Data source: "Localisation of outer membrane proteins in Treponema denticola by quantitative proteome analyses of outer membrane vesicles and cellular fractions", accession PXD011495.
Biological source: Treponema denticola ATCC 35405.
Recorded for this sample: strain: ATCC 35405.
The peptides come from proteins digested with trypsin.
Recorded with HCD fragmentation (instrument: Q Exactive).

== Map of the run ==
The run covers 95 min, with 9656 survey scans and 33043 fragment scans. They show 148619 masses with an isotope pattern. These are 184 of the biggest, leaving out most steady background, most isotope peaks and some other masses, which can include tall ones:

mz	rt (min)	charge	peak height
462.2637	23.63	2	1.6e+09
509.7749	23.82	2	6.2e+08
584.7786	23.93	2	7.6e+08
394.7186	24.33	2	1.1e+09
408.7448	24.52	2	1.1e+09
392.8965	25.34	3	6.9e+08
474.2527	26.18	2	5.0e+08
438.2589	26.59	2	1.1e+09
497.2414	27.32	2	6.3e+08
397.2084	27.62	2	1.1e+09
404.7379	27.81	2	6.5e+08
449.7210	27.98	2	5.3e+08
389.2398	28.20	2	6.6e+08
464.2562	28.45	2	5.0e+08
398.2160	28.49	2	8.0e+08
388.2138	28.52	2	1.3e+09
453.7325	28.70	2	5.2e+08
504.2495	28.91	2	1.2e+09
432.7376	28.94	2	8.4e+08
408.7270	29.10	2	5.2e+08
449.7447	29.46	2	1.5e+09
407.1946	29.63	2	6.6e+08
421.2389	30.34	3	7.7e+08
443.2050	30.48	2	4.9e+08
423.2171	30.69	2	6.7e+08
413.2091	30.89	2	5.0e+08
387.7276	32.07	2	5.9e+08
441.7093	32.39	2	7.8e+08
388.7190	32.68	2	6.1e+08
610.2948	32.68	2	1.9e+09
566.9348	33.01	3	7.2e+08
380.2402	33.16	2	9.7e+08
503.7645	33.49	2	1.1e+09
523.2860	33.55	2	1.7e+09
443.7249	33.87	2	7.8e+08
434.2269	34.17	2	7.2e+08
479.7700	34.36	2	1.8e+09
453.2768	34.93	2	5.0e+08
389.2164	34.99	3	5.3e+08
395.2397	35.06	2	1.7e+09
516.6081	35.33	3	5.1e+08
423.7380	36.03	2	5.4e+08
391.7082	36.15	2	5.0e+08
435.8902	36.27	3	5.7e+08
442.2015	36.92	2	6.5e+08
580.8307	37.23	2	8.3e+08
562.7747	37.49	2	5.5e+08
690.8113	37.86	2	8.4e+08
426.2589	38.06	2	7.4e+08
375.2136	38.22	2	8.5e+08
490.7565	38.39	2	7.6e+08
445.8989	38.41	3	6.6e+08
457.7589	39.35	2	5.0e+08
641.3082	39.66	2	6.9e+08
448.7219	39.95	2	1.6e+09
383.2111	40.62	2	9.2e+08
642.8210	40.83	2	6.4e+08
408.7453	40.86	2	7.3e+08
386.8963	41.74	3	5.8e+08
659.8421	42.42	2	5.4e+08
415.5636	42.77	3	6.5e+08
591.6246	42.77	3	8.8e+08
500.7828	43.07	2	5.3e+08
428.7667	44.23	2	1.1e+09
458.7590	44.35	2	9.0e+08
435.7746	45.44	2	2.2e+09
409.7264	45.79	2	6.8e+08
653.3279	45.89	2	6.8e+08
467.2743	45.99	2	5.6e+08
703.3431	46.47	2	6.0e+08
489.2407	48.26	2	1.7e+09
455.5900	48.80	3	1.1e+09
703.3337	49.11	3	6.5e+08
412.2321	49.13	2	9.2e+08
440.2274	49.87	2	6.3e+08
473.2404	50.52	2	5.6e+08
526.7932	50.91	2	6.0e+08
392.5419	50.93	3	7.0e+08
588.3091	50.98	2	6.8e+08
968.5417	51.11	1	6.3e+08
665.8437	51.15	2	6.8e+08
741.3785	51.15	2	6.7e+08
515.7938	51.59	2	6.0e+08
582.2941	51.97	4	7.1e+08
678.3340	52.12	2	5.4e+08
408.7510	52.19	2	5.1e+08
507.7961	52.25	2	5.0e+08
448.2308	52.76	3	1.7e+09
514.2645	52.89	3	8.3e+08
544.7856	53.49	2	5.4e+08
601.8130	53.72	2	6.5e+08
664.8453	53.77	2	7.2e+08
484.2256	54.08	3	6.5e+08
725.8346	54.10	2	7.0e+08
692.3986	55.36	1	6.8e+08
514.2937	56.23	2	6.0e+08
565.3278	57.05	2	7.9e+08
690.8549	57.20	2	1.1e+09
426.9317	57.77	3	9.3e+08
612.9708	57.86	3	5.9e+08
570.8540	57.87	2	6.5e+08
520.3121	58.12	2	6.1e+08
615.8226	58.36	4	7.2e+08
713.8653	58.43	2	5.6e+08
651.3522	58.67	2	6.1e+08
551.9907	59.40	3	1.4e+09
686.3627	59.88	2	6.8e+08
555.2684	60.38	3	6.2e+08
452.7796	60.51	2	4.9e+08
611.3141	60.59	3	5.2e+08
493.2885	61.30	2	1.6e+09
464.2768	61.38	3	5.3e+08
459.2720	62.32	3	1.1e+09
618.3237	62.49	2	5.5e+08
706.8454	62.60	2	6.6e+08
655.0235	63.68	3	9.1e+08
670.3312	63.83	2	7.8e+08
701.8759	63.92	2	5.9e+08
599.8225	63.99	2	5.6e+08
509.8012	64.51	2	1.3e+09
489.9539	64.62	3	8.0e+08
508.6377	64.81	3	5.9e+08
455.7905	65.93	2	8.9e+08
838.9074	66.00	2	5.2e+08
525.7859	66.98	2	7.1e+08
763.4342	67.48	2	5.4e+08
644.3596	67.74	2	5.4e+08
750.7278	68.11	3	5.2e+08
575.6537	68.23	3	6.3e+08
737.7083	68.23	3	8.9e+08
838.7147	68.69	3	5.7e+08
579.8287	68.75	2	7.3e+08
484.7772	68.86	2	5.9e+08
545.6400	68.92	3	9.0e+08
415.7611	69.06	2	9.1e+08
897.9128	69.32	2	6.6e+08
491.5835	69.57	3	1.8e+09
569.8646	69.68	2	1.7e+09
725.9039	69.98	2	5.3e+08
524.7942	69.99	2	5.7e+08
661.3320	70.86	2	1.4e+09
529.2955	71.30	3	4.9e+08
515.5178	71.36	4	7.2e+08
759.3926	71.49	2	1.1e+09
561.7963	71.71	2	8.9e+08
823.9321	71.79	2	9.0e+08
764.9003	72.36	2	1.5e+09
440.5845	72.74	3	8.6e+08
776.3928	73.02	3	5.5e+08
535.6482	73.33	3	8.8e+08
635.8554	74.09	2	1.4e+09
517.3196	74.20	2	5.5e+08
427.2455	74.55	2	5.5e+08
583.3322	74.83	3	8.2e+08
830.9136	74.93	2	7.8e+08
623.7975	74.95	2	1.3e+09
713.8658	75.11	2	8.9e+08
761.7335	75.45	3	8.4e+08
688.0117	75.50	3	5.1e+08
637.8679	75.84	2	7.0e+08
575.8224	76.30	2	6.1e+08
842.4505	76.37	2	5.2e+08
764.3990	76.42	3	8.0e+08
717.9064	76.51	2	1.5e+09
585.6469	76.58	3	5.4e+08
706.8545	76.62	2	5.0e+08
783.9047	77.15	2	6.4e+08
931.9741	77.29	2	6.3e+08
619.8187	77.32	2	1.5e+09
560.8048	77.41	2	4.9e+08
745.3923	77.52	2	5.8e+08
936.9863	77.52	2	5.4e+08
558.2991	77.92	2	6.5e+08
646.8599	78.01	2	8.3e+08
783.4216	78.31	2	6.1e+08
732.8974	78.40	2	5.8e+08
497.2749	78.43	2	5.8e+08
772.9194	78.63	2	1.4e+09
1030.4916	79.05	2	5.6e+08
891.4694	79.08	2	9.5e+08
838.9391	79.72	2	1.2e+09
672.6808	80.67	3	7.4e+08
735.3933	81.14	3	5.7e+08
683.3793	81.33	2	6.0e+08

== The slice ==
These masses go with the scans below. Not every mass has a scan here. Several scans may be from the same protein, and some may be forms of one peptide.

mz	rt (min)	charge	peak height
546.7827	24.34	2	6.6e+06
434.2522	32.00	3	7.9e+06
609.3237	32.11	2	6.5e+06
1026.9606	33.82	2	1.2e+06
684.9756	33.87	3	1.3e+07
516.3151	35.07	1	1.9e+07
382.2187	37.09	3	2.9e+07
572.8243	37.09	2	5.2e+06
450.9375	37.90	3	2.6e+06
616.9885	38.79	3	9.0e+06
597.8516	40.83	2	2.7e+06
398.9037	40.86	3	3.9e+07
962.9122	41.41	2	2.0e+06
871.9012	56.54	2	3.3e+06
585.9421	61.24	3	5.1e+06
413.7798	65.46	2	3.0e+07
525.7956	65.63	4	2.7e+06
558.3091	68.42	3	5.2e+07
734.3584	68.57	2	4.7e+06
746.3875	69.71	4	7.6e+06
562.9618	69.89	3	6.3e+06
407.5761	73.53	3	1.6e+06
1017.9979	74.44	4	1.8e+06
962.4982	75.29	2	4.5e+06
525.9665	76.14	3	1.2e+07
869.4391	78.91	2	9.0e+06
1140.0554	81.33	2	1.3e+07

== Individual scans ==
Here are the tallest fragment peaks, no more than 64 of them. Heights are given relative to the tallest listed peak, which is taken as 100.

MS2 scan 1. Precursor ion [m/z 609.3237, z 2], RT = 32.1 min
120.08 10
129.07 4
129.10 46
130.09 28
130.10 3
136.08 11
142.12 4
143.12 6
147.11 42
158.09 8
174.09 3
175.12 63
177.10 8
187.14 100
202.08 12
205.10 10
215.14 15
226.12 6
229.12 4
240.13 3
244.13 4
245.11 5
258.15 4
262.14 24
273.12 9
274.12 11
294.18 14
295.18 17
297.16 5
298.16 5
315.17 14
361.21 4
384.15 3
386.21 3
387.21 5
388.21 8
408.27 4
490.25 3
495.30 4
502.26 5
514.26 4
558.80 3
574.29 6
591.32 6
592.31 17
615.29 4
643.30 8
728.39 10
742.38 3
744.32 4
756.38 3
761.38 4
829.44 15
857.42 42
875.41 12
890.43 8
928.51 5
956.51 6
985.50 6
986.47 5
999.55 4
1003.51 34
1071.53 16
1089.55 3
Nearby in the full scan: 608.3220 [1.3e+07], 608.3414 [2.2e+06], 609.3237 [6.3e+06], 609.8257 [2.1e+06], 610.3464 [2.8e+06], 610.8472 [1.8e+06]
Peak assignments: {"147.11": "y1 +K", "262.14": "y2 +D", "361.21": "y3 +V", "490.25": "y4 +E", "761.38": "y6 +RD", "890.43": "y7 +E", "1003.51": "y8 +L", "502.26": "y8++", "558.80": "y9++ +I", "215.14": "b2 +TI", "728.39": "b6", "956.51": "b8 +EV", "1071.53": "b9 +D", "129.10": "y1-H2O", "130.09": "y1-NH3", "244.13": "y2-H2O", "245.11": "y2-NH3", "985.50": "y8-H2O", "986.47": "y8-NH3", "187.14": "a2", "928.51": "a8", "229.12": "EV internal", "514.26": "LERD internal"}
Sequence: TILERDEVDK
Confidence: high
Source protein: Cytidylate kinase (cmk, Q73KY7)

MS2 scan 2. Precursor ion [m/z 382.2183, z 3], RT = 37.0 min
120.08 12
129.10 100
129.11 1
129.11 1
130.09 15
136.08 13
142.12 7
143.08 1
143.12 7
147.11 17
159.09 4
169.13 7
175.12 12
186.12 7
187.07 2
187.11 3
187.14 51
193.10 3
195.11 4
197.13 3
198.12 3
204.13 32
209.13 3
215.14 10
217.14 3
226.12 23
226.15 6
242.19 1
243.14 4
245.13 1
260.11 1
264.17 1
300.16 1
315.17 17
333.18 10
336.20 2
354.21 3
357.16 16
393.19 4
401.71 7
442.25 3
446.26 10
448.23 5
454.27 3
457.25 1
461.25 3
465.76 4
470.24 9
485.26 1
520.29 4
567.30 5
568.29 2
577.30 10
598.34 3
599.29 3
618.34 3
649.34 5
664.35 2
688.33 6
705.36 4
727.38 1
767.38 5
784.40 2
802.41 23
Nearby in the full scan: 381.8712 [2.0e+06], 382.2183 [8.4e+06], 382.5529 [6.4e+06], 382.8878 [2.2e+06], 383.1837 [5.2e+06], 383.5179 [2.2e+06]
Peak assignments: {"147.11": "y1 +K", "204.13": "y2 +G", "333.18": "y3 +E", "446.26": "y4 +L", "577.30": "y5 +M", "705.36": "y6 +Q", "802.41": "y7 +P", "401.71": "y7++", "465.76": "y8++ +K", "215.14": "b2 +TI", "129.10": "y1-H2O", "130.09": "y1-NH3", "186.12": "y2-H2O", "187.11": "y2-NH3", "315.17": "y3-H2O", "688.33": "y6-NH3", "784.40": "y7-H2O", "393.19": "y7-NH3++", "457.25": "y8-NH3++", "197.13": "b2-H2O", "187.14": "a2", "187.07": "EG internal", "198.12": "PQ-CO internal", "217.14": "ML-CO internal", "226.12": "PQ internal", "226.15": "KP internal", "242.19": "IK internal", "243.14": "LE internal", "245.13": "ML internal", "260.11": "QM internal", "300.16": "LEG internal", "354.21": "KPQ internal", "357.16": "PQM internal", "470.24": "PQML internal", "485.26": "KPQM internal", "599.29": "PQMLE internal"}
Sequence: TIKPQMLEGK
Confidence: high
Source protein: 2,3-bisphosphoglycerate-dependent phosphoglycerate mutase (gpmA, Q73M14)

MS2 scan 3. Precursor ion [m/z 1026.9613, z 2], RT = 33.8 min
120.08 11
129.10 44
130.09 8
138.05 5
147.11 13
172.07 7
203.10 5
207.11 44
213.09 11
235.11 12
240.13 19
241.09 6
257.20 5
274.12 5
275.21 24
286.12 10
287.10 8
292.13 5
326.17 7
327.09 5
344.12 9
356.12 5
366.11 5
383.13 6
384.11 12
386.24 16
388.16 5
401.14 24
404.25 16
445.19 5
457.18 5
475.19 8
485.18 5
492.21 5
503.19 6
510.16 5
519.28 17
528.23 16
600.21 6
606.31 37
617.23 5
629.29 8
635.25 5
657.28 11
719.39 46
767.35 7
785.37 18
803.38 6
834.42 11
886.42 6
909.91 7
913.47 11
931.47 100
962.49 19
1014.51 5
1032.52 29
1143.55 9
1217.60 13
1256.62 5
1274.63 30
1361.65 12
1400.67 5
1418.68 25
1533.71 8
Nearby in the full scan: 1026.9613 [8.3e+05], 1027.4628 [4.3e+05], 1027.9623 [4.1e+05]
Peak assignments: {"147.11": "y1 +K", "275.21": "y2 +K", "404.25": "y3 +E", "519.28": "y4 +D", "606.31": "y5 +S", "719.39": "y6 +L", "834.42": "y7 +D", "931.47": "y8 +P", "1032.52": "y9 +T", "1217.60": "y11 +GQ", "1274.63": "y12 +G", "1361.65": "y13 +S", "1418.68": "y14 +G", "1533.71": "y15 +D", "767.35": "y15++", "909.91": "y19++", "235.11": "b2 +SF", "292.13": "b3 +G", "635.25": "b7", "129.10": "y1-H2O", "130.09": "y1-NH3", "257.20": "y2-H2O", "386.24": "y3-H2O", "913.47": "y8-H2O", "1014.51": "y9-H2O", "1143.55": "y10-NH3", "1256.62": "y12-H2O", "1400.67": "y14-H2O", "274.12": "b3-H2O", "388.16": "b5-H2O", "503.19": "b6-NH3", "617.23": "b7-H2O", "207.11": "a2", "172.07": "GN internal", "213.09": "PD internal", "286.12": "GGGN internal", "287.10": "GND internal", "326.17": "PDL internal", "344.12": "GGND internal", "445.19": "LSDE internal", "528.23": "PDLSD internal", "657.28": "PDLSDE internal", "120.08": "imm(F)"}
Sequence: SFGGGNDGSGGQTPDLSDEKK
Confidence: high
Source protein: Cytidylate kinase (cmk, Q73KY7)

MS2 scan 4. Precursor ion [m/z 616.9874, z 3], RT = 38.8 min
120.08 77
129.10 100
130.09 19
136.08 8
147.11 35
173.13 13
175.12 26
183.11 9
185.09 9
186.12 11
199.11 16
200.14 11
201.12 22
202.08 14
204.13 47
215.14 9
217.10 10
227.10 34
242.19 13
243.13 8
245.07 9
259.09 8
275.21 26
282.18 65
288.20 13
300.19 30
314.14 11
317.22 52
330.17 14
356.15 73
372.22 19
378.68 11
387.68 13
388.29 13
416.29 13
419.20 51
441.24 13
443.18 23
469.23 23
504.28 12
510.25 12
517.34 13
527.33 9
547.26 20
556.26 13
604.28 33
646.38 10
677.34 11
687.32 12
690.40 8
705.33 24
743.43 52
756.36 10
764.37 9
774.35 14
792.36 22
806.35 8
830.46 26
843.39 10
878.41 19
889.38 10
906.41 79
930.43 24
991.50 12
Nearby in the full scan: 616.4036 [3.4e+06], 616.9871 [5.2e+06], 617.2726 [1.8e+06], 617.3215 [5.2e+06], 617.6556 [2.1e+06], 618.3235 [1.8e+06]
Peak assignments: {"147.11": "y1 +K", "275.21": "y2 +K", "388.29": "y3 +I", "517.34": "y4 +E", "646.38": "y5 +E", "743.43": "y6 +P", "372.22": "y6++", "830.46": "y7 +S", "419.20": "b3 +RFD", "547.26": "b4 +Q", "604.28": "b5 +G", "705.33": "b6 +T", "792.36": "b7 +S", "906.41": "b8 +N", "510.25": "b9++ +L", "129.10": "y1-H2O", "130.09": "y1-NH3", "687.32": "b6-H2O", "774.35": "b7-H2O", "387.68": "b7-H2O++", "889.38": "b8-NH3", "677.34": "a6", "764.37": "a7", "878.41": "a8", "173.13": "LS-CO internal", "183.11": "LS-H2O internal", "185.09": "SP internal", "199.11": "PE-CO internal", "201.12": "LS internal", "202.08": "SN internal", "215.14": "EI-CO internal", "227.10": "PE internal", "242.19": "IK internal", "243.13": "EI internal", "259.09": "EE internal", "314.14": "SPE internal", "356.15": "PEE internal", "443.18": "SPEE internal", "469.23": "PEEI internal", "120.08": "imm(F)"}
Sequence: RFDQGTSNLSPEEIKK
Confidence: high
Source protein: Cytidylate kinase (cmk, Q73KY7)

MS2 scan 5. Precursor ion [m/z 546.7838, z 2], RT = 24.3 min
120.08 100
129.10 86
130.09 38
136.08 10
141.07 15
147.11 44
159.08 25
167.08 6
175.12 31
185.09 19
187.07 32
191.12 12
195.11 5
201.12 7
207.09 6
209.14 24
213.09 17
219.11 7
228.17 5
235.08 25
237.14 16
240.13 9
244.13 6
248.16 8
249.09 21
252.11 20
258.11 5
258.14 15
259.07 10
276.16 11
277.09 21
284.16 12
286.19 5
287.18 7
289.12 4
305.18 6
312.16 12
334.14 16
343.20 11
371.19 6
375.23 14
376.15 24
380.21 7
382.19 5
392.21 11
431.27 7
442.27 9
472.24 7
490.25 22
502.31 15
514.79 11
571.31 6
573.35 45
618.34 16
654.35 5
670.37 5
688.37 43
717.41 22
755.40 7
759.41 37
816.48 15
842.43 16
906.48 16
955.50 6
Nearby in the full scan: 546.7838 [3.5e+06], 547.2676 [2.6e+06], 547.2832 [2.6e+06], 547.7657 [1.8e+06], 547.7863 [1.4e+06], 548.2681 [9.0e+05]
Peak assignments: {"147.11": "y1 +K", "276.16": "y2 +E", "375.23": "y3 +V", "490.25": "y4 +D", "618.34": "y5 +K", "717.41": "y6 +V", "816.48": "y7 +V", "277.09": "b2 +M(ox)E", "376.15": "b3 +V", "129.10": "y1-H2O", "130.09": "y1-NH3", "258.14": "y2-H2O", "472.24": "y4-H2O", "213.09": "b2-CH4SO", "259.07": "b2-H2O", "312.16": "b3-CH4SO", "654.35": "b6-CH4SO", "249.09": "a2", "514.79": "parent-CH4SO++", "343.20": "VKD internal", "442.27": "VVKD internal"}
Sequence: M(ox)EVVKDVEK
Confidence: high
Source protein: Cytidylate kinase (cmk, Q73KY7)

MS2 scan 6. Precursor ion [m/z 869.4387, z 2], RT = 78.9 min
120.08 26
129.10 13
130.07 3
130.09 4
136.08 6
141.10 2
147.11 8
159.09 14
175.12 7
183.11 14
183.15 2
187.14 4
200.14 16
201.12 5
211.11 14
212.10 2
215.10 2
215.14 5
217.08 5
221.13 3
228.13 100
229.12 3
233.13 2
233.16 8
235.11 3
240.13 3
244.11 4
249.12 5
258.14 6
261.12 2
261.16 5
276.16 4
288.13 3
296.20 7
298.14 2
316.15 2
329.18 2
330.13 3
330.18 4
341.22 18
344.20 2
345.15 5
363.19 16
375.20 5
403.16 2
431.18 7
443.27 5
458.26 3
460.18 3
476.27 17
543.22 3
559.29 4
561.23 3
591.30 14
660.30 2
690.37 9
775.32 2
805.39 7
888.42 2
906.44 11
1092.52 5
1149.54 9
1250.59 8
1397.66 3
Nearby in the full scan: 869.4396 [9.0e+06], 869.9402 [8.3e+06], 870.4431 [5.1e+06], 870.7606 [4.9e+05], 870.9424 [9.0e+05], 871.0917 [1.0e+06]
Peak assignments: {"147.11": "y1 +K", "276.16": "y2 +E", "363.19": "y3 +S", "476.27": "y4 +L", "591.30": "y5 +D", "690.37": "y6 +V", "805.39": "y7 +D", "906.44": "y8 +T", "1092.52": "y9 +W", "1149.54": "y10 +G", "1250.59": "y11 +T", "1397.66": "y12 +F", "228.13": "b2 +LN", "341.22": "b3 +L", "129.10": "y1-H2O", "130.09": "y1-NH3", "258.14": "y2-H2O", "458.26": "y4-H2O", "211.11": "b2-NH3", "200.14": "a2", "183.11": "LS-H2O internal", "201.12": "LS internal", "215.10": "DV internal", "217.08": "TD internal", "221.13": "FT-CO internal", "229.12": "DL internal", "233.16": "LF-CO internal", "249.12": "FT internal", "261.16": "LF internal", "288.13": "WT internal", "298.14": "TDV-H2O internal", "316.15": "TDV internal", "330.13": "DVD internal", "375.20": "NLF internal", "431.18": "TDVD internal", "460.18": "GWTD internal", "120.08": "imm(F)", "159.09": "imm(W)"}
Sequence: LNLFTGWTDVDLSEK
Confidence: high
Source protein: 2,3-bisphosphoglycerate-dependent phosphoglycerate mutase (gpmA, Q73M14)

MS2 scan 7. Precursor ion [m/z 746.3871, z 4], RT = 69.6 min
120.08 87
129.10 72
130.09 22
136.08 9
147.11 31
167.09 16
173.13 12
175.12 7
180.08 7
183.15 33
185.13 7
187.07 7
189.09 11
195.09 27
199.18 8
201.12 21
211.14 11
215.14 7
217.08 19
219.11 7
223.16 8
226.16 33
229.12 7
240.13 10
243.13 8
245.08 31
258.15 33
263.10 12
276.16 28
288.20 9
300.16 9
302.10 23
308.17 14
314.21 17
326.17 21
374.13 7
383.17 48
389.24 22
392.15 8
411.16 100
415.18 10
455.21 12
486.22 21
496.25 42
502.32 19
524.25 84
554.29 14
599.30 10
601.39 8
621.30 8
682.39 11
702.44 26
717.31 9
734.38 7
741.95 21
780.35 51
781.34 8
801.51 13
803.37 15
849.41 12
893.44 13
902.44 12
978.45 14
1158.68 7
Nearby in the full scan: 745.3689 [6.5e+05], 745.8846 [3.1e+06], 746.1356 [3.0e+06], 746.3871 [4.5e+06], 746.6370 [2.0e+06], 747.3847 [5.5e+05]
Peak assignments: {"147.11": "y1 +K", "276.16": "y2 +E", "389.24": "y3 +I", "502.32": "y4 +L", "601.39": "y5 +V", "702.44": "y6 +T", "801.51": "y7 +V", "1158.68": "y10 +NDK", "741.95": "y13++ +PKV", "217.08": "b2 +SE", "411.16": "b4 +GH", "524.25": "b5 +I", "621.30": "b6 +P", "734.38": "b7 +L", "849.41": "b8 +D", "978.45": "b9 +E", "129.10": "y1-H2O", "130.09": "y1-NH3", "258.15": "y2-H2O", "189.09": "a2", "383.17": "a4", "496.25": "a5", "167.09": "GH-CO internal", "173.13": "VT-CO internal", "183.15": "IP-CO internal", "187.07": "EG internal", "195.09": "GH internal", "201.12": "VT internal", "211.14": "IP internal", "215.14": "IE-CO internal", "226.16": "PK internal", "229.12": "LD internal", "243.13": "IE internal", "245.08": "DE internal", "263.10": "FD internal", "308.17": "GHI internal", "314.21": "TVL internal", "326.17": "PLD internal", "392.15": "DEF internal", "455.21": "PLDE internal", "554.29": "PKVND internal", "682.39": "PKVNDK internal", "717.31": "PLDEFD internal", "120.08": "imm(F)"}
Sequence: SEGHIPLDEFDEEPKVNDKVTVLIEK with an M+2 precursor
Confidence: high
Source protein: Cytidylate kinase (cmk, Q73KY7)

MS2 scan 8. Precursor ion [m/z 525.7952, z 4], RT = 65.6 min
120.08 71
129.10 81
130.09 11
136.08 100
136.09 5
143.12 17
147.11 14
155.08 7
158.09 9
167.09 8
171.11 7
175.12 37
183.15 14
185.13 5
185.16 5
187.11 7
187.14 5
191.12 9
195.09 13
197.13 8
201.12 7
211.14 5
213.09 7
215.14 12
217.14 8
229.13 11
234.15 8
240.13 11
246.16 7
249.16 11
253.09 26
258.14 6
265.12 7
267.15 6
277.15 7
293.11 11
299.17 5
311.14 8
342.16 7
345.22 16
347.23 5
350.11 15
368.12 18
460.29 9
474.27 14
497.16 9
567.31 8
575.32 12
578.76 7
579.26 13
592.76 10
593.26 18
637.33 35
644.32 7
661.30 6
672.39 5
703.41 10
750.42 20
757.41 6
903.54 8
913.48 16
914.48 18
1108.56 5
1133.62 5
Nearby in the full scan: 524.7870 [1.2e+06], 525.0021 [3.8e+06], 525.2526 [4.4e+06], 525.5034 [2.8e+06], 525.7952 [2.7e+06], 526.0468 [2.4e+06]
Peak assignments: {"175.12": "y1 +R", "246.16": "y2 +A", "460.29": "y4 +TI", "575.32": "y5 +D", "703.41": "y6 +K", "1133.62": "y10", "567.31": "y10++", "171.11": "b2 +GI", "258.14": "b5++ +EKS", "644.32": "b6 +E", "757.41": "b7 +L", "158.09": "y1-NH3", "229.13": "y2-NH3", "143.12": "a2"}
Sequence: GIEKSELPLTESLKDTIAR
Confidence: high
Source protein: 2,3-bisphosphoglycerate-dependent phosphoglycerate mutase (gpmA, Q73M14)

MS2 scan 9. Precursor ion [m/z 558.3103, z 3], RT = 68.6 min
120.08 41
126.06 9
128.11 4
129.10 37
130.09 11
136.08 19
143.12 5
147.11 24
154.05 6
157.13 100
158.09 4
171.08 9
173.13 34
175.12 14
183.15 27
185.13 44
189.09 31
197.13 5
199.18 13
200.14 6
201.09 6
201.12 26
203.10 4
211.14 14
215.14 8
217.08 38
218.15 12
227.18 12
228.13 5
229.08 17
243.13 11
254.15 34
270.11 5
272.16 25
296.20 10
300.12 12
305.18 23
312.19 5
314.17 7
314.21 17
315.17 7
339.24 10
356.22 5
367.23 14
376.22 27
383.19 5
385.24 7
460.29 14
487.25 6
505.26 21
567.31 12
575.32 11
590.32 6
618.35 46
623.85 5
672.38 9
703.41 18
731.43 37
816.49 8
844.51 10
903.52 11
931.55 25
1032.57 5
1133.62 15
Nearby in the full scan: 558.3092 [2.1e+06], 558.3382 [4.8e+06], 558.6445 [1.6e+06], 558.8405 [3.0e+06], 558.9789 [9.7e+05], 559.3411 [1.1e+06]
Against scan 8, the neutral mass is about 427.24 Da lighter. The peaks in common include that scan's y1, y4, y5, y6, y10 and y10++. Moved by the same mass: that scan's b6 to 217.08 (b2 here).
Peak assignments: {"175.12": "y1 +R", "460.29": "y4 +TIA", "575.32": "y5 +D", "703.41": "y6 +K", "816.49": "y7 +L", "903.52": "y8 +S", "1032.57": "y9 +E", "1133.62": "y10 +T", "567.31": "y10++", "623.85": "y11++ +L", "672.38": "y12++ +P", "217.08": "b2 +SE", "158.09": "y1-NH3", "189.09": "a2"}
Sequence: SELPLTESLKDTIAR
Confidence: high
Source protein: 2,3-bisphosphoglycerate-dependent phosphoglycerate mutase (gpmA, Q73M14)
Further peaks fit a co-eluting peptide: ALSLILEASAK, charge 2, m/z 558.34; its peaks: y1 147.11, b2 185.13, y2 218.15, b3 272.16, y3 305.18, y4 376.22, b4 385.24, y5 505.26, y6 618.35, y7 731.43, y8 844.51, y9 931.55

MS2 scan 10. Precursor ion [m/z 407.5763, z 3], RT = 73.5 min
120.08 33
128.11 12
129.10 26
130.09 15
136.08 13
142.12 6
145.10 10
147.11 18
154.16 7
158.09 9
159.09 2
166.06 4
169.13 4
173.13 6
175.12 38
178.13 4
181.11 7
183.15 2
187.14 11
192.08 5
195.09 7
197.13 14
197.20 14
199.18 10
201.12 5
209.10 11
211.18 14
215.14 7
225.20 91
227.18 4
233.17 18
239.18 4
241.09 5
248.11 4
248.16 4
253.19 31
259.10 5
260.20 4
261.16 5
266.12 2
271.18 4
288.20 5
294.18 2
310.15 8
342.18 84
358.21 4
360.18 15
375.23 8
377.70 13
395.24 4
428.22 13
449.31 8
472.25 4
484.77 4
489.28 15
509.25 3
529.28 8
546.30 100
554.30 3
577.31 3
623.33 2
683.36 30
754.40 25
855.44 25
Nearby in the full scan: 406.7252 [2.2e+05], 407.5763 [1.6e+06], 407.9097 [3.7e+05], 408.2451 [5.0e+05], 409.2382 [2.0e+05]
Peak assignments: {"175.12": "y1 +R", "288.20": "y2 +L", "375.23": "y3 +S", "489.28": "y4 +N", "546.30": "y5 +G", "683.36": "y6 +H", "342.18": "y6++", "754.40": "y7 +A", "377.70": "y7++", "855.44": "y8 +T", "428.22": "y8++", "484.77": "y9++ +I", "253.19": "b2 +(+26)-IL", "158.09": "y1-NH3", "271.18": "y2-NH3", "358.21": "y3-NH3", "472.25": "y4-NH3", "529.28": "y5-NH3", "449.31": "b4-H2O", "225.20": "a2", "173.13": "SL-CO internal", "181.11": "AH-CO internal", "187.14": "IT-CO internal", "195.09": "HG internal", "197.13": "IT-H2O internal", "199.18": "LI-CO internal", "201.12": "SL internal", "209.10": "AH internal", "215.14": "IT internal", "227.18": "LI internal", "241.09": "GNS-H2O internal", "259.10": "GNS internal", "266.12": "AHG internal", "310.15": "TAH internal"}
Sequence: (+26)-ILITAHGNSLR
Confidence: fairly high
Source protein: 2,3-bisphosphoglycerate-dependent phosphoglycerate mutase (gpmA, Q73M14)

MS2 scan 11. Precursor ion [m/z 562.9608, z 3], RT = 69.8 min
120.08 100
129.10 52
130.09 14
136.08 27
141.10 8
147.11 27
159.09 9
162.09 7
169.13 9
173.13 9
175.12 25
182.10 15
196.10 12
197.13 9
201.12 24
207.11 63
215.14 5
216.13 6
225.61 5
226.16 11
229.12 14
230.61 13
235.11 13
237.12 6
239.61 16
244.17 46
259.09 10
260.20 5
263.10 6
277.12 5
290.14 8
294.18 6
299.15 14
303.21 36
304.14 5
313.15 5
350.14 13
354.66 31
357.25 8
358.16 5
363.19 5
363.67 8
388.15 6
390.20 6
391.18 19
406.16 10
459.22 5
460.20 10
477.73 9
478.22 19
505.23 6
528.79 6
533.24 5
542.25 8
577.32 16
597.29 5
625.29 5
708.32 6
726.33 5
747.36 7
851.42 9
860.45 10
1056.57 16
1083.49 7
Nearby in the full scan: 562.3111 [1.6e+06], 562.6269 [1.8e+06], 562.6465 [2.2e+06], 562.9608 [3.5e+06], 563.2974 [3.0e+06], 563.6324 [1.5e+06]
Peak assignments: {"175.12": "y1 +R", "303.21": "y2 +K", "747.36": "y6", "860.45": "y7 +L", "1056.57": "y9 +PV", "528.79": "y9++", "577.32": "y10++ +P", "235.11": "b2 +SF", "350.14": "b3 +D", "207.11": "a2", "294.18": "PPV internal", "120.08": "imm(F)"}
Sequence: SFDIAPPVLE(me)EGDKR
Confidence: low
Also possible: SFDIAPPVLEE(me)GDKR, low; SFDIAPPVLEEGD(me)KR, very low
Same sequence; the site is what is uncertain.
Source protein: 2,3-bisphosphoglycerate-dependent phosphoglycerate mutase (gpmA, Q73M14)

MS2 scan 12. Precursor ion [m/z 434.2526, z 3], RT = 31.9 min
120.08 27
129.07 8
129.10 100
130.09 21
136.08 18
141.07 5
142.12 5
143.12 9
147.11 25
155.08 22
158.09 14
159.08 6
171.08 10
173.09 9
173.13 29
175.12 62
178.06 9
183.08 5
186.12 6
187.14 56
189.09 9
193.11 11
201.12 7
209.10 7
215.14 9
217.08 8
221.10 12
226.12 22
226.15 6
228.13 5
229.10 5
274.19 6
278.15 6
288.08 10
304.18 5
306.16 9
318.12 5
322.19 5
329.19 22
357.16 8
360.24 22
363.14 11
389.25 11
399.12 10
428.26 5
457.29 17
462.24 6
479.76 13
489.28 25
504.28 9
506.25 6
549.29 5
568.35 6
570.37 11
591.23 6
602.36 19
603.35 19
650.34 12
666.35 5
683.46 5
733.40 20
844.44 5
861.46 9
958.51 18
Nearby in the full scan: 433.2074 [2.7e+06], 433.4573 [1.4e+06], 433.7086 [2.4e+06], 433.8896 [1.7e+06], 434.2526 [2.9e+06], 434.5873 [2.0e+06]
Against scan 2, this peptide measures about 156.10 Da heavier. The peaks in common include scan 2's b2. Moved by the same mass: that scan's y2 to 360.24 (y3 here), y3 to 489.28 (y4 here), y4 to 602.36 (y5 here), y5 to 733.40 (y6 here), y6 to 861.46 (y7 here).
Peak assignments: {"175.12": "y1 +R", "360.24": "y3 +GK", "489.28": "y4 +E", "602.36": "y5 +L", "733.40": "y6 +M", "861.46": "y7 +Q", "958.51": "y8 +P", "479.76": "y8++", "215.14": "b2 +TI", "568.35": "b5 +KPQ", "158.09": "y1-NH3", "844.44": "y7-NH3", "187.14": "a2", "357.16": "PQM internal"}
Sequence: TIKPQMLEGKR
Confidence: high
Source protein: 2,3-bisphosphoglycerate-dependent phosphoglycerate mutase (gpmA, Q73M14)

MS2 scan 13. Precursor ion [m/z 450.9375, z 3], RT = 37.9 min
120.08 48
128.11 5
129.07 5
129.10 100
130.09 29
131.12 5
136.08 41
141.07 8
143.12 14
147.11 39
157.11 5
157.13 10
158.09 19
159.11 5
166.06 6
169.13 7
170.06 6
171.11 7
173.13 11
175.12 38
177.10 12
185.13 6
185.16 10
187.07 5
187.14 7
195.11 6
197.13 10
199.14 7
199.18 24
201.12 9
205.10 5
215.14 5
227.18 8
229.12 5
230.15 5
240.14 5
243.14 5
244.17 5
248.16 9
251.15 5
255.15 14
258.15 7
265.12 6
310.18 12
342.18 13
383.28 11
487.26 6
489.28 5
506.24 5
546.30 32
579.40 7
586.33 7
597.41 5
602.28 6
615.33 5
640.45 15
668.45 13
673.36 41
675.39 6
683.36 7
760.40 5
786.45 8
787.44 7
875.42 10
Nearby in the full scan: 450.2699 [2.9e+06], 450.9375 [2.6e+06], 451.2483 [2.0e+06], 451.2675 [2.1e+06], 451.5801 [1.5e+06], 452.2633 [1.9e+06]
Against scan 10, this peptide measures about 130.08 Da heavier. The peaks in common include scan 10's y1, y4, y5, y6 and y6++. Shifted by that mass: scan 10's b2 to 383.28 (b3 here).
Peak assignments: {"175.12": "y1 +R", "489.28": "y4 +NSL", "546.30": "y5 +G", "683.36": "y6 +H", "342.18": "y6++", "383.28": "b3 +RIL", "597.41": "b5 +IT", "668.45": "b6 +A", "157.11": "y1-H2O", "158.09": "y1-NH3", "579.40": "b5-H2O", "640.45": "a6"}
Sequence: RILITAHGNSLR
Confidence: high
Source protein: 2,3-bisphosphoglycerate-dependent phosphoglycerate mutase (gpmA, Q73M14)

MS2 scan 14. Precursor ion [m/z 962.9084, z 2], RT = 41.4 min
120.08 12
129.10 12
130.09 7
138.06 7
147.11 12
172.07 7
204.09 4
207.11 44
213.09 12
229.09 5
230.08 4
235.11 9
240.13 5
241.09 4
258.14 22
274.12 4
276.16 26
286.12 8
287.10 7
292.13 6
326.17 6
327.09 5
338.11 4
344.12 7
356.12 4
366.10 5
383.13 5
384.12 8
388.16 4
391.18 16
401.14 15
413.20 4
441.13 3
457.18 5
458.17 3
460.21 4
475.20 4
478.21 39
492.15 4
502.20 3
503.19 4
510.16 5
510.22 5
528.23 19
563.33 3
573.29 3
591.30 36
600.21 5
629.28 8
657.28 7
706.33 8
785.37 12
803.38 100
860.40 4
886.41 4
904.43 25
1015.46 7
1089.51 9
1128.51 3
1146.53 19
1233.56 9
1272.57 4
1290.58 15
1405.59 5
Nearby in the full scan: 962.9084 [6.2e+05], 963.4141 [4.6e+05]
Compared with scan 3, this peptide measures about 128.11 Da lighter. Shared peaks include scan 3's b2, b3 and y1. Moved by the same mass: that scan's y4 to 391.18 (y3 here), y5 to 478.21 (y4 here), y6 to 591.30 (y5 here), y7 to 706.33 (y6 here), y8 to 803.38 (y7 here).
Peak assignments: {"147.11": "y1 +K", "276.16": "y2 +E", "391.18": "y3 +D", "478.21": "y4 +S", "591.30": "y5 +L", "706.33": "y6 +D", "803.38": "y7 +P", "904.43": "y8 +T", "1089.51": "y10 +GQ", "1146.53": "y11 +G", "1233.56": "y12 +S", "1290.58": "y13 +G", "235.11": "b2 +SF", "292.13": "b3 +G", "129.10": "y1-H2O", "130.09": "y1-NH3", "258.14": "y2-H2O", "460.21": "y4-H2O", "573.29": "y5-H2O", "785.37": "y7-H2O", "886.41": "y8-H2O", "1015.46": "y9-NH3", "1128.51": "y11-H2O", "1272.57": "y13-H2O", "274.12": "b3-H2O", "388.16": "b5-H2O", "503.19": "b6-NH3", "207.11": "a2", "172.07": "GN internal", "213.09": "PD internal", "229.09": "GGN internal", "230.08": "ND internal", "286.12": "GGGN internal", "287.10": "GND internal", "326.17": "PDL internal", "344.12": "GGND internal", "413.20": "PDLS internal", "528.23": "PDLSD internal", "657.28": "PDLSDE internal", "120.08": "imm(F)"}
Sequence: SFGGGNDGSGGQTPDLSDEK
Confidence: high
Source protein: Cytidylate kinase (cmk, Q73KY7)

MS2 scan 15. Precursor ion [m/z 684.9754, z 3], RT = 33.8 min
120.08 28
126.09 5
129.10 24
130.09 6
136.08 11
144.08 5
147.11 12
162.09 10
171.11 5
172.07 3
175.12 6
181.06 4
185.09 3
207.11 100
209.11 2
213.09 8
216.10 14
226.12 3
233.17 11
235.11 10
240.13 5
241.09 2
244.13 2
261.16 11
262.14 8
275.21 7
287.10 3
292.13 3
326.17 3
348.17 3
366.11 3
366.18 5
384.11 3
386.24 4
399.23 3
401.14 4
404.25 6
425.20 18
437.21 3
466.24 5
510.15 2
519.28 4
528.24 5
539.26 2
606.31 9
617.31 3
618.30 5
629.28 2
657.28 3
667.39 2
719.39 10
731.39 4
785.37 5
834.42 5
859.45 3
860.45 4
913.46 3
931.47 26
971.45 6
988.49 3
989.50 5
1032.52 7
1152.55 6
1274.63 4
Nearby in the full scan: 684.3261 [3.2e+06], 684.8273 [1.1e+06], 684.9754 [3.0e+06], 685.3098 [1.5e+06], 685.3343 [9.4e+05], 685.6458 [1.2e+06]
Same neutral mass as scan 3, in a different charge state and at about the same time. Shared peaks include that scan's y3, y4, y5, y6, y7, y8, y9 and y12.
Peak assignments: {"147.11": "y1 +K", "275.21": "y2 +K", "404.25": "y3 +E", "519.28": "y4 +D", "606.31": "y5 +S", "719.39": "y6 +L", "834.42": "y7 +D", "931.47": "y8 +P", "466.24": "y8++", "1032.52": "y9 +T", "1274.63": "y12 +GGQ", "235.11": "b2 +SF", "292.13": "b3 +G", "129.10": "y1-H2O", "130.09": "y1-NH3", "386.24": "y3-H2O", "913.46": "y8-H2O", "207.11": "a2", "172.07": "GN internal", "185.09": "PD-CO internal", "213.09": "PD internal", "287.10": "GND internal", "326.17": "PDL internal", "657.28": "PDLSDE internal", "120.08": "imm(F)"}
Sequence: SFGGGNDGSGGQTPDLSDEKK
Confidence: high
Source protein: Cytidylate kinase (cmk, Q73KY7)

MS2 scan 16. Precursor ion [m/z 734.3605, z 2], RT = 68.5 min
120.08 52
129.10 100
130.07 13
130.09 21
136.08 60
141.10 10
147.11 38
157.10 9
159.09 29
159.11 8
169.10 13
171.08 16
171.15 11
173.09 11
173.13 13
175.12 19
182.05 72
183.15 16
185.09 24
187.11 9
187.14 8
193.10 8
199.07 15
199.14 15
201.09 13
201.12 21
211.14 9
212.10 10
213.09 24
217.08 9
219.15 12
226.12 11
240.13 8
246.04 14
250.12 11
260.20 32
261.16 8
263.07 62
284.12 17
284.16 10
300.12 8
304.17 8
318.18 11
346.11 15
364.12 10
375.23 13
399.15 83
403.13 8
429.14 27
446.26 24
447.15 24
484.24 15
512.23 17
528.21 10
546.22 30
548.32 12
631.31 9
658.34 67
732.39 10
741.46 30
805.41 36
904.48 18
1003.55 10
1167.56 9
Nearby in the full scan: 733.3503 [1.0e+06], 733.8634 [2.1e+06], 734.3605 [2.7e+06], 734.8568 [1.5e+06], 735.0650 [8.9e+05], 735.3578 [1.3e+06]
Peak assignments: {"147.11": "y1 +K", "260.20": "y2 +I", "375.23": "y3 +D", "446.26": "y4 +A", "658.34": "y6 +PD", "805.41": "y7 +F", "904.48": "y8 +V", "1003.55": "y9 +V", "263.07": "b2 +DM(ox)", "364.12": "b3 +T", "129.10": "y1-H2O", "130.09": "y1-NH3", "199.07": "b2-CH4SO", "346.11": "b3-H2O", "447.15": "b4-H2O", "546.22": "b5-H2O", "284.12": "PDA internal", "399.15": "PDAD internal", "512.23": "PDADI internal", "120.08": "imm(F)"}
Sequence: DM(ox)TTVVFPDADIK
Confidence: fairly high
Source protein: Cytidylate kinase (cmk, Q73KY7)

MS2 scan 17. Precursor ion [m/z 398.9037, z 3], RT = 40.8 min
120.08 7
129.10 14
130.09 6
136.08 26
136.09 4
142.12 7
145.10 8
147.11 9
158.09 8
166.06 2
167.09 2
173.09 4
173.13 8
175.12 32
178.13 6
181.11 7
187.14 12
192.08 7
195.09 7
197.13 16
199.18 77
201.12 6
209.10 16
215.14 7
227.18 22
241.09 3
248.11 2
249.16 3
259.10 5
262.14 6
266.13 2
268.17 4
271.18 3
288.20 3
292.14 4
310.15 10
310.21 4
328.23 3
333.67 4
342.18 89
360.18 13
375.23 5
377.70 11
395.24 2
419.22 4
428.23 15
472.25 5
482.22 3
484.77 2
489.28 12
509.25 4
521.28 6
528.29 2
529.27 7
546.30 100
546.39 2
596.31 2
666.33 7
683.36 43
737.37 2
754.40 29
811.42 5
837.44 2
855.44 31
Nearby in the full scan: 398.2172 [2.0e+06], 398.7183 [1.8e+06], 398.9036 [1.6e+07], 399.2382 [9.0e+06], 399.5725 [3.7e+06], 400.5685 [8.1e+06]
Compared with scan 10, this peptide measures about 26.02 Da lighter. Shared peaks include that scan's y5, y6, y6++, y7, y7++, y8, y8++ and y9++. Shifted by that mass: that scan's b2 to 227.18.
Peak assignments: {"175.12": "y1 +R", "288.20": "y2 +L", "375.23": "y3 +S", "489.28": "y4 +N", "546.30": "y5 +G", "683.36": "y6 +H", "342.18": "y6++", "754.40": "y7 +A", "377.70": "y7++", "855.44": "y8 +T", "428.23": "y8++", "484.77": "y9++ +I", "227.18": "b2 +IL", "158.09": "y1-NH3", "271.18": "y2-NH3", "472.25": "y4-NH3", "528.29": "y5-H2O", "529.27": "y5-NH3", "666.33": "y6-NH3", "333.67": "y6-NH3++", "737.37": "y7-NH3", "837.44": "y8-H2O", "419.22": "y8-H2O++", "199.18": "a2", "145.10": "TA-CO internal", "167.09": "HG-CO internal", "173.09": "TA internal", "173.13": "SL-CO internal", "181.11": "AH-CO internal", "187.14": "IT-CO internal", "195.09": "HG internal", "197.13": "IT-H2O internal", "201.12": "SL internal", "209.10": "AH internal", "215.14": "IT internal", "241.09": "GNS-H2O internal", "259.10": "GNS internal", "266.13": "AHG internal", "292.14": "TAH-H2O internal", "310.15": "TAH internal", "310.21": "LIT-H2O internal", "328.23": "LIT internal"}
Sequence: ILITAHGNSLR
Confidence: high
Source protein: 2,3-bisphosphoglycerate-dependent phosphoglycerate mutase (gpmA, Q73M14)

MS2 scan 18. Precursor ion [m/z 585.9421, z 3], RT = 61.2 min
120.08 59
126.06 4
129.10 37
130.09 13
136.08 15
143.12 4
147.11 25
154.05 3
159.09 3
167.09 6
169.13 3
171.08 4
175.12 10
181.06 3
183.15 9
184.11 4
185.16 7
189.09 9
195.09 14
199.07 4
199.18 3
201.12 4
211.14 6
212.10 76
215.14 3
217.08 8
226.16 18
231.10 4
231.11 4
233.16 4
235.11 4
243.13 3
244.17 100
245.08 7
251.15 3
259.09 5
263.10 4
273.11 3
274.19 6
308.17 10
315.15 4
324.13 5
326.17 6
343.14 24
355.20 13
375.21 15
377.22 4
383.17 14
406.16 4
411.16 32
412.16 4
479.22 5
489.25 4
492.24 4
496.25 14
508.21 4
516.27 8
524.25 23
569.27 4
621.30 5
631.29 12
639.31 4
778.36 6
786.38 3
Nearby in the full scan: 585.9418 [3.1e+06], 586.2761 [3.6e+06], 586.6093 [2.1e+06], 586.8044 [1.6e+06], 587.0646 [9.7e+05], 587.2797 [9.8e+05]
Peak assignments: {"147.11": "y1 +K", "244.17": "y2 +P", "516.27": "y4 +E(me)E", "631.29": "y5 +D", "778.36": "y6 +F", "217.08": "b2 +SE", "411.16": "b4 +GH", "524.25": "b5 +I", "621.30": "b6 +P", "129.10": "y1-H2O", "130.09": "y1-NH3", "226.16": "y2-H2O", "355.20": "y3-H2O", "199.07": "b2-H2O", "189.09": "a2", "383.17": "a4", "496.25": "a5", "167.09": "GH-CO internal", "183.15": "IP-CO internal", "195.09": "GH internal", "211.14": "IP internal", "235.11": "FD-CO internal", "245.08": "DE internal", "251.15": "HI internal", "263.10": "FD internal", "273.11": "E(me)E internal", "308.17": "GHI internal", "324.13": "EGH internal", "326.17": "PLD internal", "406.16": "FDE(me) internal", "120.08": "imm(F)"}
Sequence: SEGHIPLDEFDE(me)EPK
Confidence: medium
Also possible: SEGHIPLDEFDEE(me)PK, very low
Same sequence; the site is what is uncertain.
Source protein: Cytidylate kinase (cmk, Q73KY7)

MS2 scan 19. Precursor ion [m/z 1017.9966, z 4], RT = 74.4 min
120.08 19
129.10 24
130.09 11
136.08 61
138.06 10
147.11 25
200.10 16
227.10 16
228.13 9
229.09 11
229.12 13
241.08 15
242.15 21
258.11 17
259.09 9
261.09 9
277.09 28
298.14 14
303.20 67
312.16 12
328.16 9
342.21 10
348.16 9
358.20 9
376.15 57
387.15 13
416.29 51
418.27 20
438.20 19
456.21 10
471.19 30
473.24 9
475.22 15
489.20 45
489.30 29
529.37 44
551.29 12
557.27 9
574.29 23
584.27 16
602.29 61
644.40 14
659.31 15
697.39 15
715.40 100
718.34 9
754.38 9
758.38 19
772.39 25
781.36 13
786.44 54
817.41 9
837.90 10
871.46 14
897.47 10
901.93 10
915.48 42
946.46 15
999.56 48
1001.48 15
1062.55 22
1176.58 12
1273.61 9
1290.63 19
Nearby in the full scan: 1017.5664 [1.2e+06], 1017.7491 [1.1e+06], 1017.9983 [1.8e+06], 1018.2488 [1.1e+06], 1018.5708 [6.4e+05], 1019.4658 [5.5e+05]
Peak assignments: {"147.11": "y1 +K", "418.27": "y4 +GTI", "489.30": "y5 +A", "715.40": "y7 +PE", "358.20": "y7++", "786.44": "y8 +A", "915.48": "y9 +E", "1062.55": "y10 +F", "1176.58": "y11 +N", "1290.63": "y12 +N", "277.09": "b2 +M(ox)E", "376.15": "b3 +V", "475.22": "b4 +V", "718.34": "b6 +KD", "817.41": "b7 +V", "946.46": "b8 +E", "781.36": "b14++", "837.90": "b15++ +I", "901.93": "b16++ +Q", "1001.48": "b18++ +AQ", "129.10": "y1-H2O", "130.09": "y1-NH3", "697.39": "y7-H2O", "897.47": "y9-H2O", "1273.61": "y12-NH3", "312.16": "b3-CH4SO", "348.16": "a3", "200.10": "QA internal", "227.10": "PE internal", "228.13": "NI internal", "229.09": "NN internal", "229.12": "EV internal", "241.08": "EE-H2O internal", "242.15": "IQ internal", "258.11": "QE internal", "259.09": "EE internal", "298.14": "EAP internal", "328.16": "QAQ internal", "387.15": "QEE internal", "456.21": "PEAGT internal", "120.08": "imm(F)", "136.08": "imm(Y)"}
Sequence: M(ox)EVVKDVEKDSNGNIQAQLQEEYLNNFEAPEAGTIK with an M+2 precursor
Confidence: high
Source protein: Cytidylate kinase (cmk, Q73KY7)

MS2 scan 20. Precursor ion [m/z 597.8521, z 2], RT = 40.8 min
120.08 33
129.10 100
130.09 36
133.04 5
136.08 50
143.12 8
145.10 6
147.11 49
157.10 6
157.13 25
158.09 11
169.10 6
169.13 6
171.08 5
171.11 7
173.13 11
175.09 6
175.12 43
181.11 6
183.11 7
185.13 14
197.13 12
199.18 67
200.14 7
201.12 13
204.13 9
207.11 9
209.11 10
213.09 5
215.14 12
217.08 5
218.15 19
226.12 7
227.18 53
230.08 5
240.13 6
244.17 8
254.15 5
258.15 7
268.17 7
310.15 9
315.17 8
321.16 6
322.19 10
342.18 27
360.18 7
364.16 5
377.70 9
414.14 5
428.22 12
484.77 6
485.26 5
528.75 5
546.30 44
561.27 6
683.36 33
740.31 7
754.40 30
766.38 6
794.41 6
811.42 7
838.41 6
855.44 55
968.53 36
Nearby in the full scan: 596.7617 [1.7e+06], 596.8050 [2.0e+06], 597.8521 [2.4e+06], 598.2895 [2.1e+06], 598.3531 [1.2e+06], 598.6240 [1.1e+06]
Same neutral mass as scan 17, at another charge and at about the same time. The peaks in common include scan 17's y5, y6, y6++, y7, y7++, y8, y8++ and y9++.
Peak assignments: {"175.12": "y1 +R", "546.30": "y5", "683.36": "y6 +H", "342.18": "y6++", "754.40": "y7 +A", "377.70": "y7++", "855.44": "y8 +T", "428.22": "y8++", "968.53": "y9 +I", "484.77": "y9++", "227.18": "b2 +IL", "158.09": "y1-NH3", "838.41": "y8-NH3", "199.18": "a2", "173.13": "SL-CO internal", "181.11": "AH-CO internal", "183.11": "SL-H2O internal", "197.13": "IT-H2O internal", "201.12": "SL internal", "209.11": "AH internal", "215.14": "IT internal", "310.15": "TAH internal", "315.17": "NSL internal"}
Sequence: ILITAHGNSLR
Confidence: high
Source protein: 2,3-bisphosphoglycerate-dependent phosphoglycerate mutase (gpmA, Q73M14)

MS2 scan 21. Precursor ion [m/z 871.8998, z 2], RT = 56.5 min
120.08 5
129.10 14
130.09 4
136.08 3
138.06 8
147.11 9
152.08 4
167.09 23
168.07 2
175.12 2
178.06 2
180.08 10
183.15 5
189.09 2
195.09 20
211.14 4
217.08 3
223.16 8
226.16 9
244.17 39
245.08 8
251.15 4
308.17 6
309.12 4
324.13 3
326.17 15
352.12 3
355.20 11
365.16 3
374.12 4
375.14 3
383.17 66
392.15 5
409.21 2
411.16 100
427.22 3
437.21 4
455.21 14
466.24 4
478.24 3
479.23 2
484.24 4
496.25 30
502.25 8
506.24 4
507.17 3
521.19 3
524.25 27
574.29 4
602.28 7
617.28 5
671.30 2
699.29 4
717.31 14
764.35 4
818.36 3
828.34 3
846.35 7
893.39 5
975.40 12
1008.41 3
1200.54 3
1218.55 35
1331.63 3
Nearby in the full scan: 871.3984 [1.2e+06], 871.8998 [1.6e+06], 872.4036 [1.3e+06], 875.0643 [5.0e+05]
Peak assignments: {"147.11": "y1 +K", "244.17": "y2 +P", "502.25": "y4 +EE", "617.28": "y5 +D", "764.35": "y6 +F", "893.39": "y7 +E", "1008.41": "y8 +D", "1218.55": "y10 +PL", "1331.63": "y11 +I", "217.08": "b2 +SE", "411.16": "b4 +GH", "524.25": "b5 +I", "129.10": "y1-H2O", "130.09": "y1-NH3", "226.16": "y2-H2O", "355.20": "y3-H2O", "484.24": "y4-H2O", "1200.54": "y10-H2O", "506.24": "b5-H2O", "189.09": "a2", "383.17": "a4", "496.25": "a5", "167.09": "GH-CO internal", "183.15": "IP-CO internal", "195.09": "GH internal", "211.14": "IP internal", "223.16": "HI-CO internal", "245.08": "DE internal", "251.15": "HI internal", "308.17": "GHI internal", "324.13": "EGH internal", "326.17": "PLD internal", "392.15": "DEF internal", "455.21": "PLDE internal", "507.17": "DEFD internal", "521.19": "EFDE internal", "602.28": "PLDEF internal", "717.31": "PLDEFD internal", "120.08": "imm(F)"}
Sequence: SEGHIPLDEFDEEPK with an M+1 precursor
Confidence: high
Source protein: Cytidylate kinase (cmk, Q73KY7)

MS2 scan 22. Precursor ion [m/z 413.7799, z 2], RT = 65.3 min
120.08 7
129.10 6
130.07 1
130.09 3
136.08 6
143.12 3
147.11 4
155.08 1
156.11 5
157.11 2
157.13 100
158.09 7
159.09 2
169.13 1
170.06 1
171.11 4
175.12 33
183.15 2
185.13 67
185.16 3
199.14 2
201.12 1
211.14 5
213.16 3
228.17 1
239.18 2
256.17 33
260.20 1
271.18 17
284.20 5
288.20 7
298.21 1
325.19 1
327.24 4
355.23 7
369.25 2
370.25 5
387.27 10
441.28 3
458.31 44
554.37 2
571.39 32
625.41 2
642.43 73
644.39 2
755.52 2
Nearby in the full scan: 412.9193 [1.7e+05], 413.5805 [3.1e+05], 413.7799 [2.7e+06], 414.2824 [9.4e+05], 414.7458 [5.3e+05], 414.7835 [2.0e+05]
Peak assignments: {"175.12": "y1 +R", "288.20": "y2 +L", "387.27": "y3 +V", "458.31": "y4 +A", "571.39": "y5 +L", "642.43": "y6 +A", "755.52": "y7 +L", "185.13": "b2 +AL", "256.17": "b3 +A", "369.25": "b4 +L", "157.11": "y1-H2O", "158.09": "y1-NH3", "271.18": "y2-NH3", "370.25": "y3-NH3", "441.28": "y4-NH3", "554.37": "y5-NH3", "625.41": "y6-NH3", "157.13": "a2", "228.17": "a3", "143.12": "AV-CO internal", "171.11": "AV internal", "185.16": "VL-CO internal", "213.16": "VL internal", "284.20": "LAV internal", "298.21": "LAL internal", "355.23": "ALAV internal"}
Sequence: ALALAVLR
Confidence: high
Source protein: Cytidylate kinase (cmk, Q73KY7)

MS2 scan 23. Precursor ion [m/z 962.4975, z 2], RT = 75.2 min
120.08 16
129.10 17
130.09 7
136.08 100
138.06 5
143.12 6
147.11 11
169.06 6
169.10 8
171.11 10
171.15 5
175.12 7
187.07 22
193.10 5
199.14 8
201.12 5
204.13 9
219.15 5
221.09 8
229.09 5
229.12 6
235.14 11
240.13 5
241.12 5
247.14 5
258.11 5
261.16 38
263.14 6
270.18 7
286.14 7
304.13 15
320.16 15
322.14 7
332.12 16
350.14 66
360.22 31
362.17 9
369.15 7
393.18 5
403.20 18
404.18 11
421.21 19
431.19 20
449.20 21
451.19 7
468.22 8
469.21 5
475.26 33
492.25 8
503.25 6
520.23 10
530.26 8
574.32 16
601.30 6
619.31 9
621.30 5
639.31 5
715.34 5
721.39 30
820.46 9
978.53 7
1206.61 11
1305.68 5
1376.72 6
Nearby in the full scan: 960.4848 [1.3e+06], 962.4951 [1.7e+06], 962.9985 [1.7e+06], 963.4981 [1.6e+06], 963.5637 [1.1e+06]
Peak assignments: {"147.11": "y1 +K", "204.13": "y2 +G", "261.16": "y3 +G", "360.22": "y4 +V", "475.26": "y5 +D", "574.32": "y6 +V", "721.39": "y7 +F", "820.46": "y8 +V", "978.53": "y10 +GT", "1206.61": "y12 +NN", "1305.68": "y13 +V", "1376.72": "y14 +A", "187.07": "b2 +EG", "350.14": "b3 +Y", "449.20": "b4 +V", "619.31": "b6 +VA", "129.10": "y1-H2O", "130.09": "y1-NH3", "169.06": "b2-H2O", "332.12": "b3-H2O", "431.19": "b4-H2O", "530.26": "b5-H2O", "601.30": "b6-H2O", "322.14": "a3", "421.21": "a4", "143.12": "VA-CO internal", "171.11": "VA internal", "171.15": "VV-CO internal", "193.10": "GY-CO internal", "199.14": "VV internal", "201.12": "TV internal", "219.15": "VF-CO internal", "221.09": "GY internal", "229.09": "NN internal", "235.14": "YV-CO internal", "247.14": "VF internal", "263.14": "YV internal", "270.18": "VVA internal", "320.16": "GYV internal", "362.17": "FVD internal", "120.08": "imm(F)", "136.08": "imm(Y)"}
Sequence: EGYVVAVNNGTVFVDVGGK
Confidence: high
Source protein: Cytidylate kinase (cmk, Q73KY7)

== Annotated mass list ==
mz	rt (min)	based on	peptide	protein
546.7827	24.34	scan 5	M(ox)EVVKDVEK	cmk
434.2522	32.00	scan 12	TIKPQMLEGKR	gpmA
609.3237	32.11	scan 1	TILERDEVDK	cmk
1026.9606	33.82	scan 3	SFGGGNDGSGGQTPDLSDEKK	cmk
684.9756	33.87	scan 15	SFGGGNDGSGGQTPDLSDEKK	cmk
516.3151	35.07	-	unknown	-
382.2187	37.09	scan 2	TIKPQMLEGK	gpmA
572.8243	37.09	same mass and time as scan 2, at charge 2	TIKPQMLEGK	gpmA
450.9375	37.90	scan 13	RILITAHGNSLR	gpmA
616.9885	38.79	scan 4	RFDQGTSNLSPEEIKK	cmk
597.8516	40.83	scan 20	ILITAHGNSLR	gpmA
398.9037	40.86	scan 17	ILITAHGNSLR	gpmA
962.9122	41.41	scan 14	SFGGGNDGSGGQTPDLSDEK	cmk
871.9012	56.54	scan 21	SEGHIPLDEFDEEPK with an M+1 precursor	cmk
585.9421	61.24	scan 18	SEGHIPLDEFDE(me)EPK (site uncertain)	cmk
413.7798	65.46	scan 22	ALALAVLR	cmk
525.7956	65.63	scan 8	GIEKSELPLTESLKDTIAR	gpmA
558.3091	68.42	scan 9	SELPLTESLKDTIAR	gpmA
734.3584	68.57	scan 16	DM(ox)TTVVFPDADIK	cmk
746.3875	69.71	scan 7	SEGHIPLDEFDEEPKVNDKVTVLIEK with an M+2 precursor	cmk
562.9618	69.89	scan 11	SFDIAPPVLE(me)EGDKR (site uncertain)	gpmA
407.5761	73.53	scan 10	(+26)-ILITAHGNSLR	gpmA
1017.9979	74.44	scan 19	M(ox)EVVKDVEKDSNGNIQAQLQEEYLNNFEAPEAGTIK with an M+2 precursor	cmk
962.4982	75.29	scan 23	EGYVVAVNNGTVFVDVGGK	cmk
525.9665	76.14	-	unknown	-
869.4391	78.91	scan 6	LNLFTGWTDVDLSEK	gpmA
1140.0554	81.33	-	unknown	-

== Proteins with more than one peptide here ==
- Scans 1, 3, 4, 5, 7, 14, 15, 16, 18, 19, 21, 22 and 23: 11 peptides of Cytidylate kinase (cmk, Q73KY7). These scans cover residues 37-65, 134-146, 160-185 and 241-321 of its 811 residues.
- Scans 2, 6, 8, 9, 10, 11, 12, 13, 17 and 20: 8 peptides of 2,3-bisphosphoglycerate-dependent phosphoglycerate mutase (gpmA, Q73M14). These scans cover residues 16-30, 115-129, 139-157 and 165-186 of its 247 residues.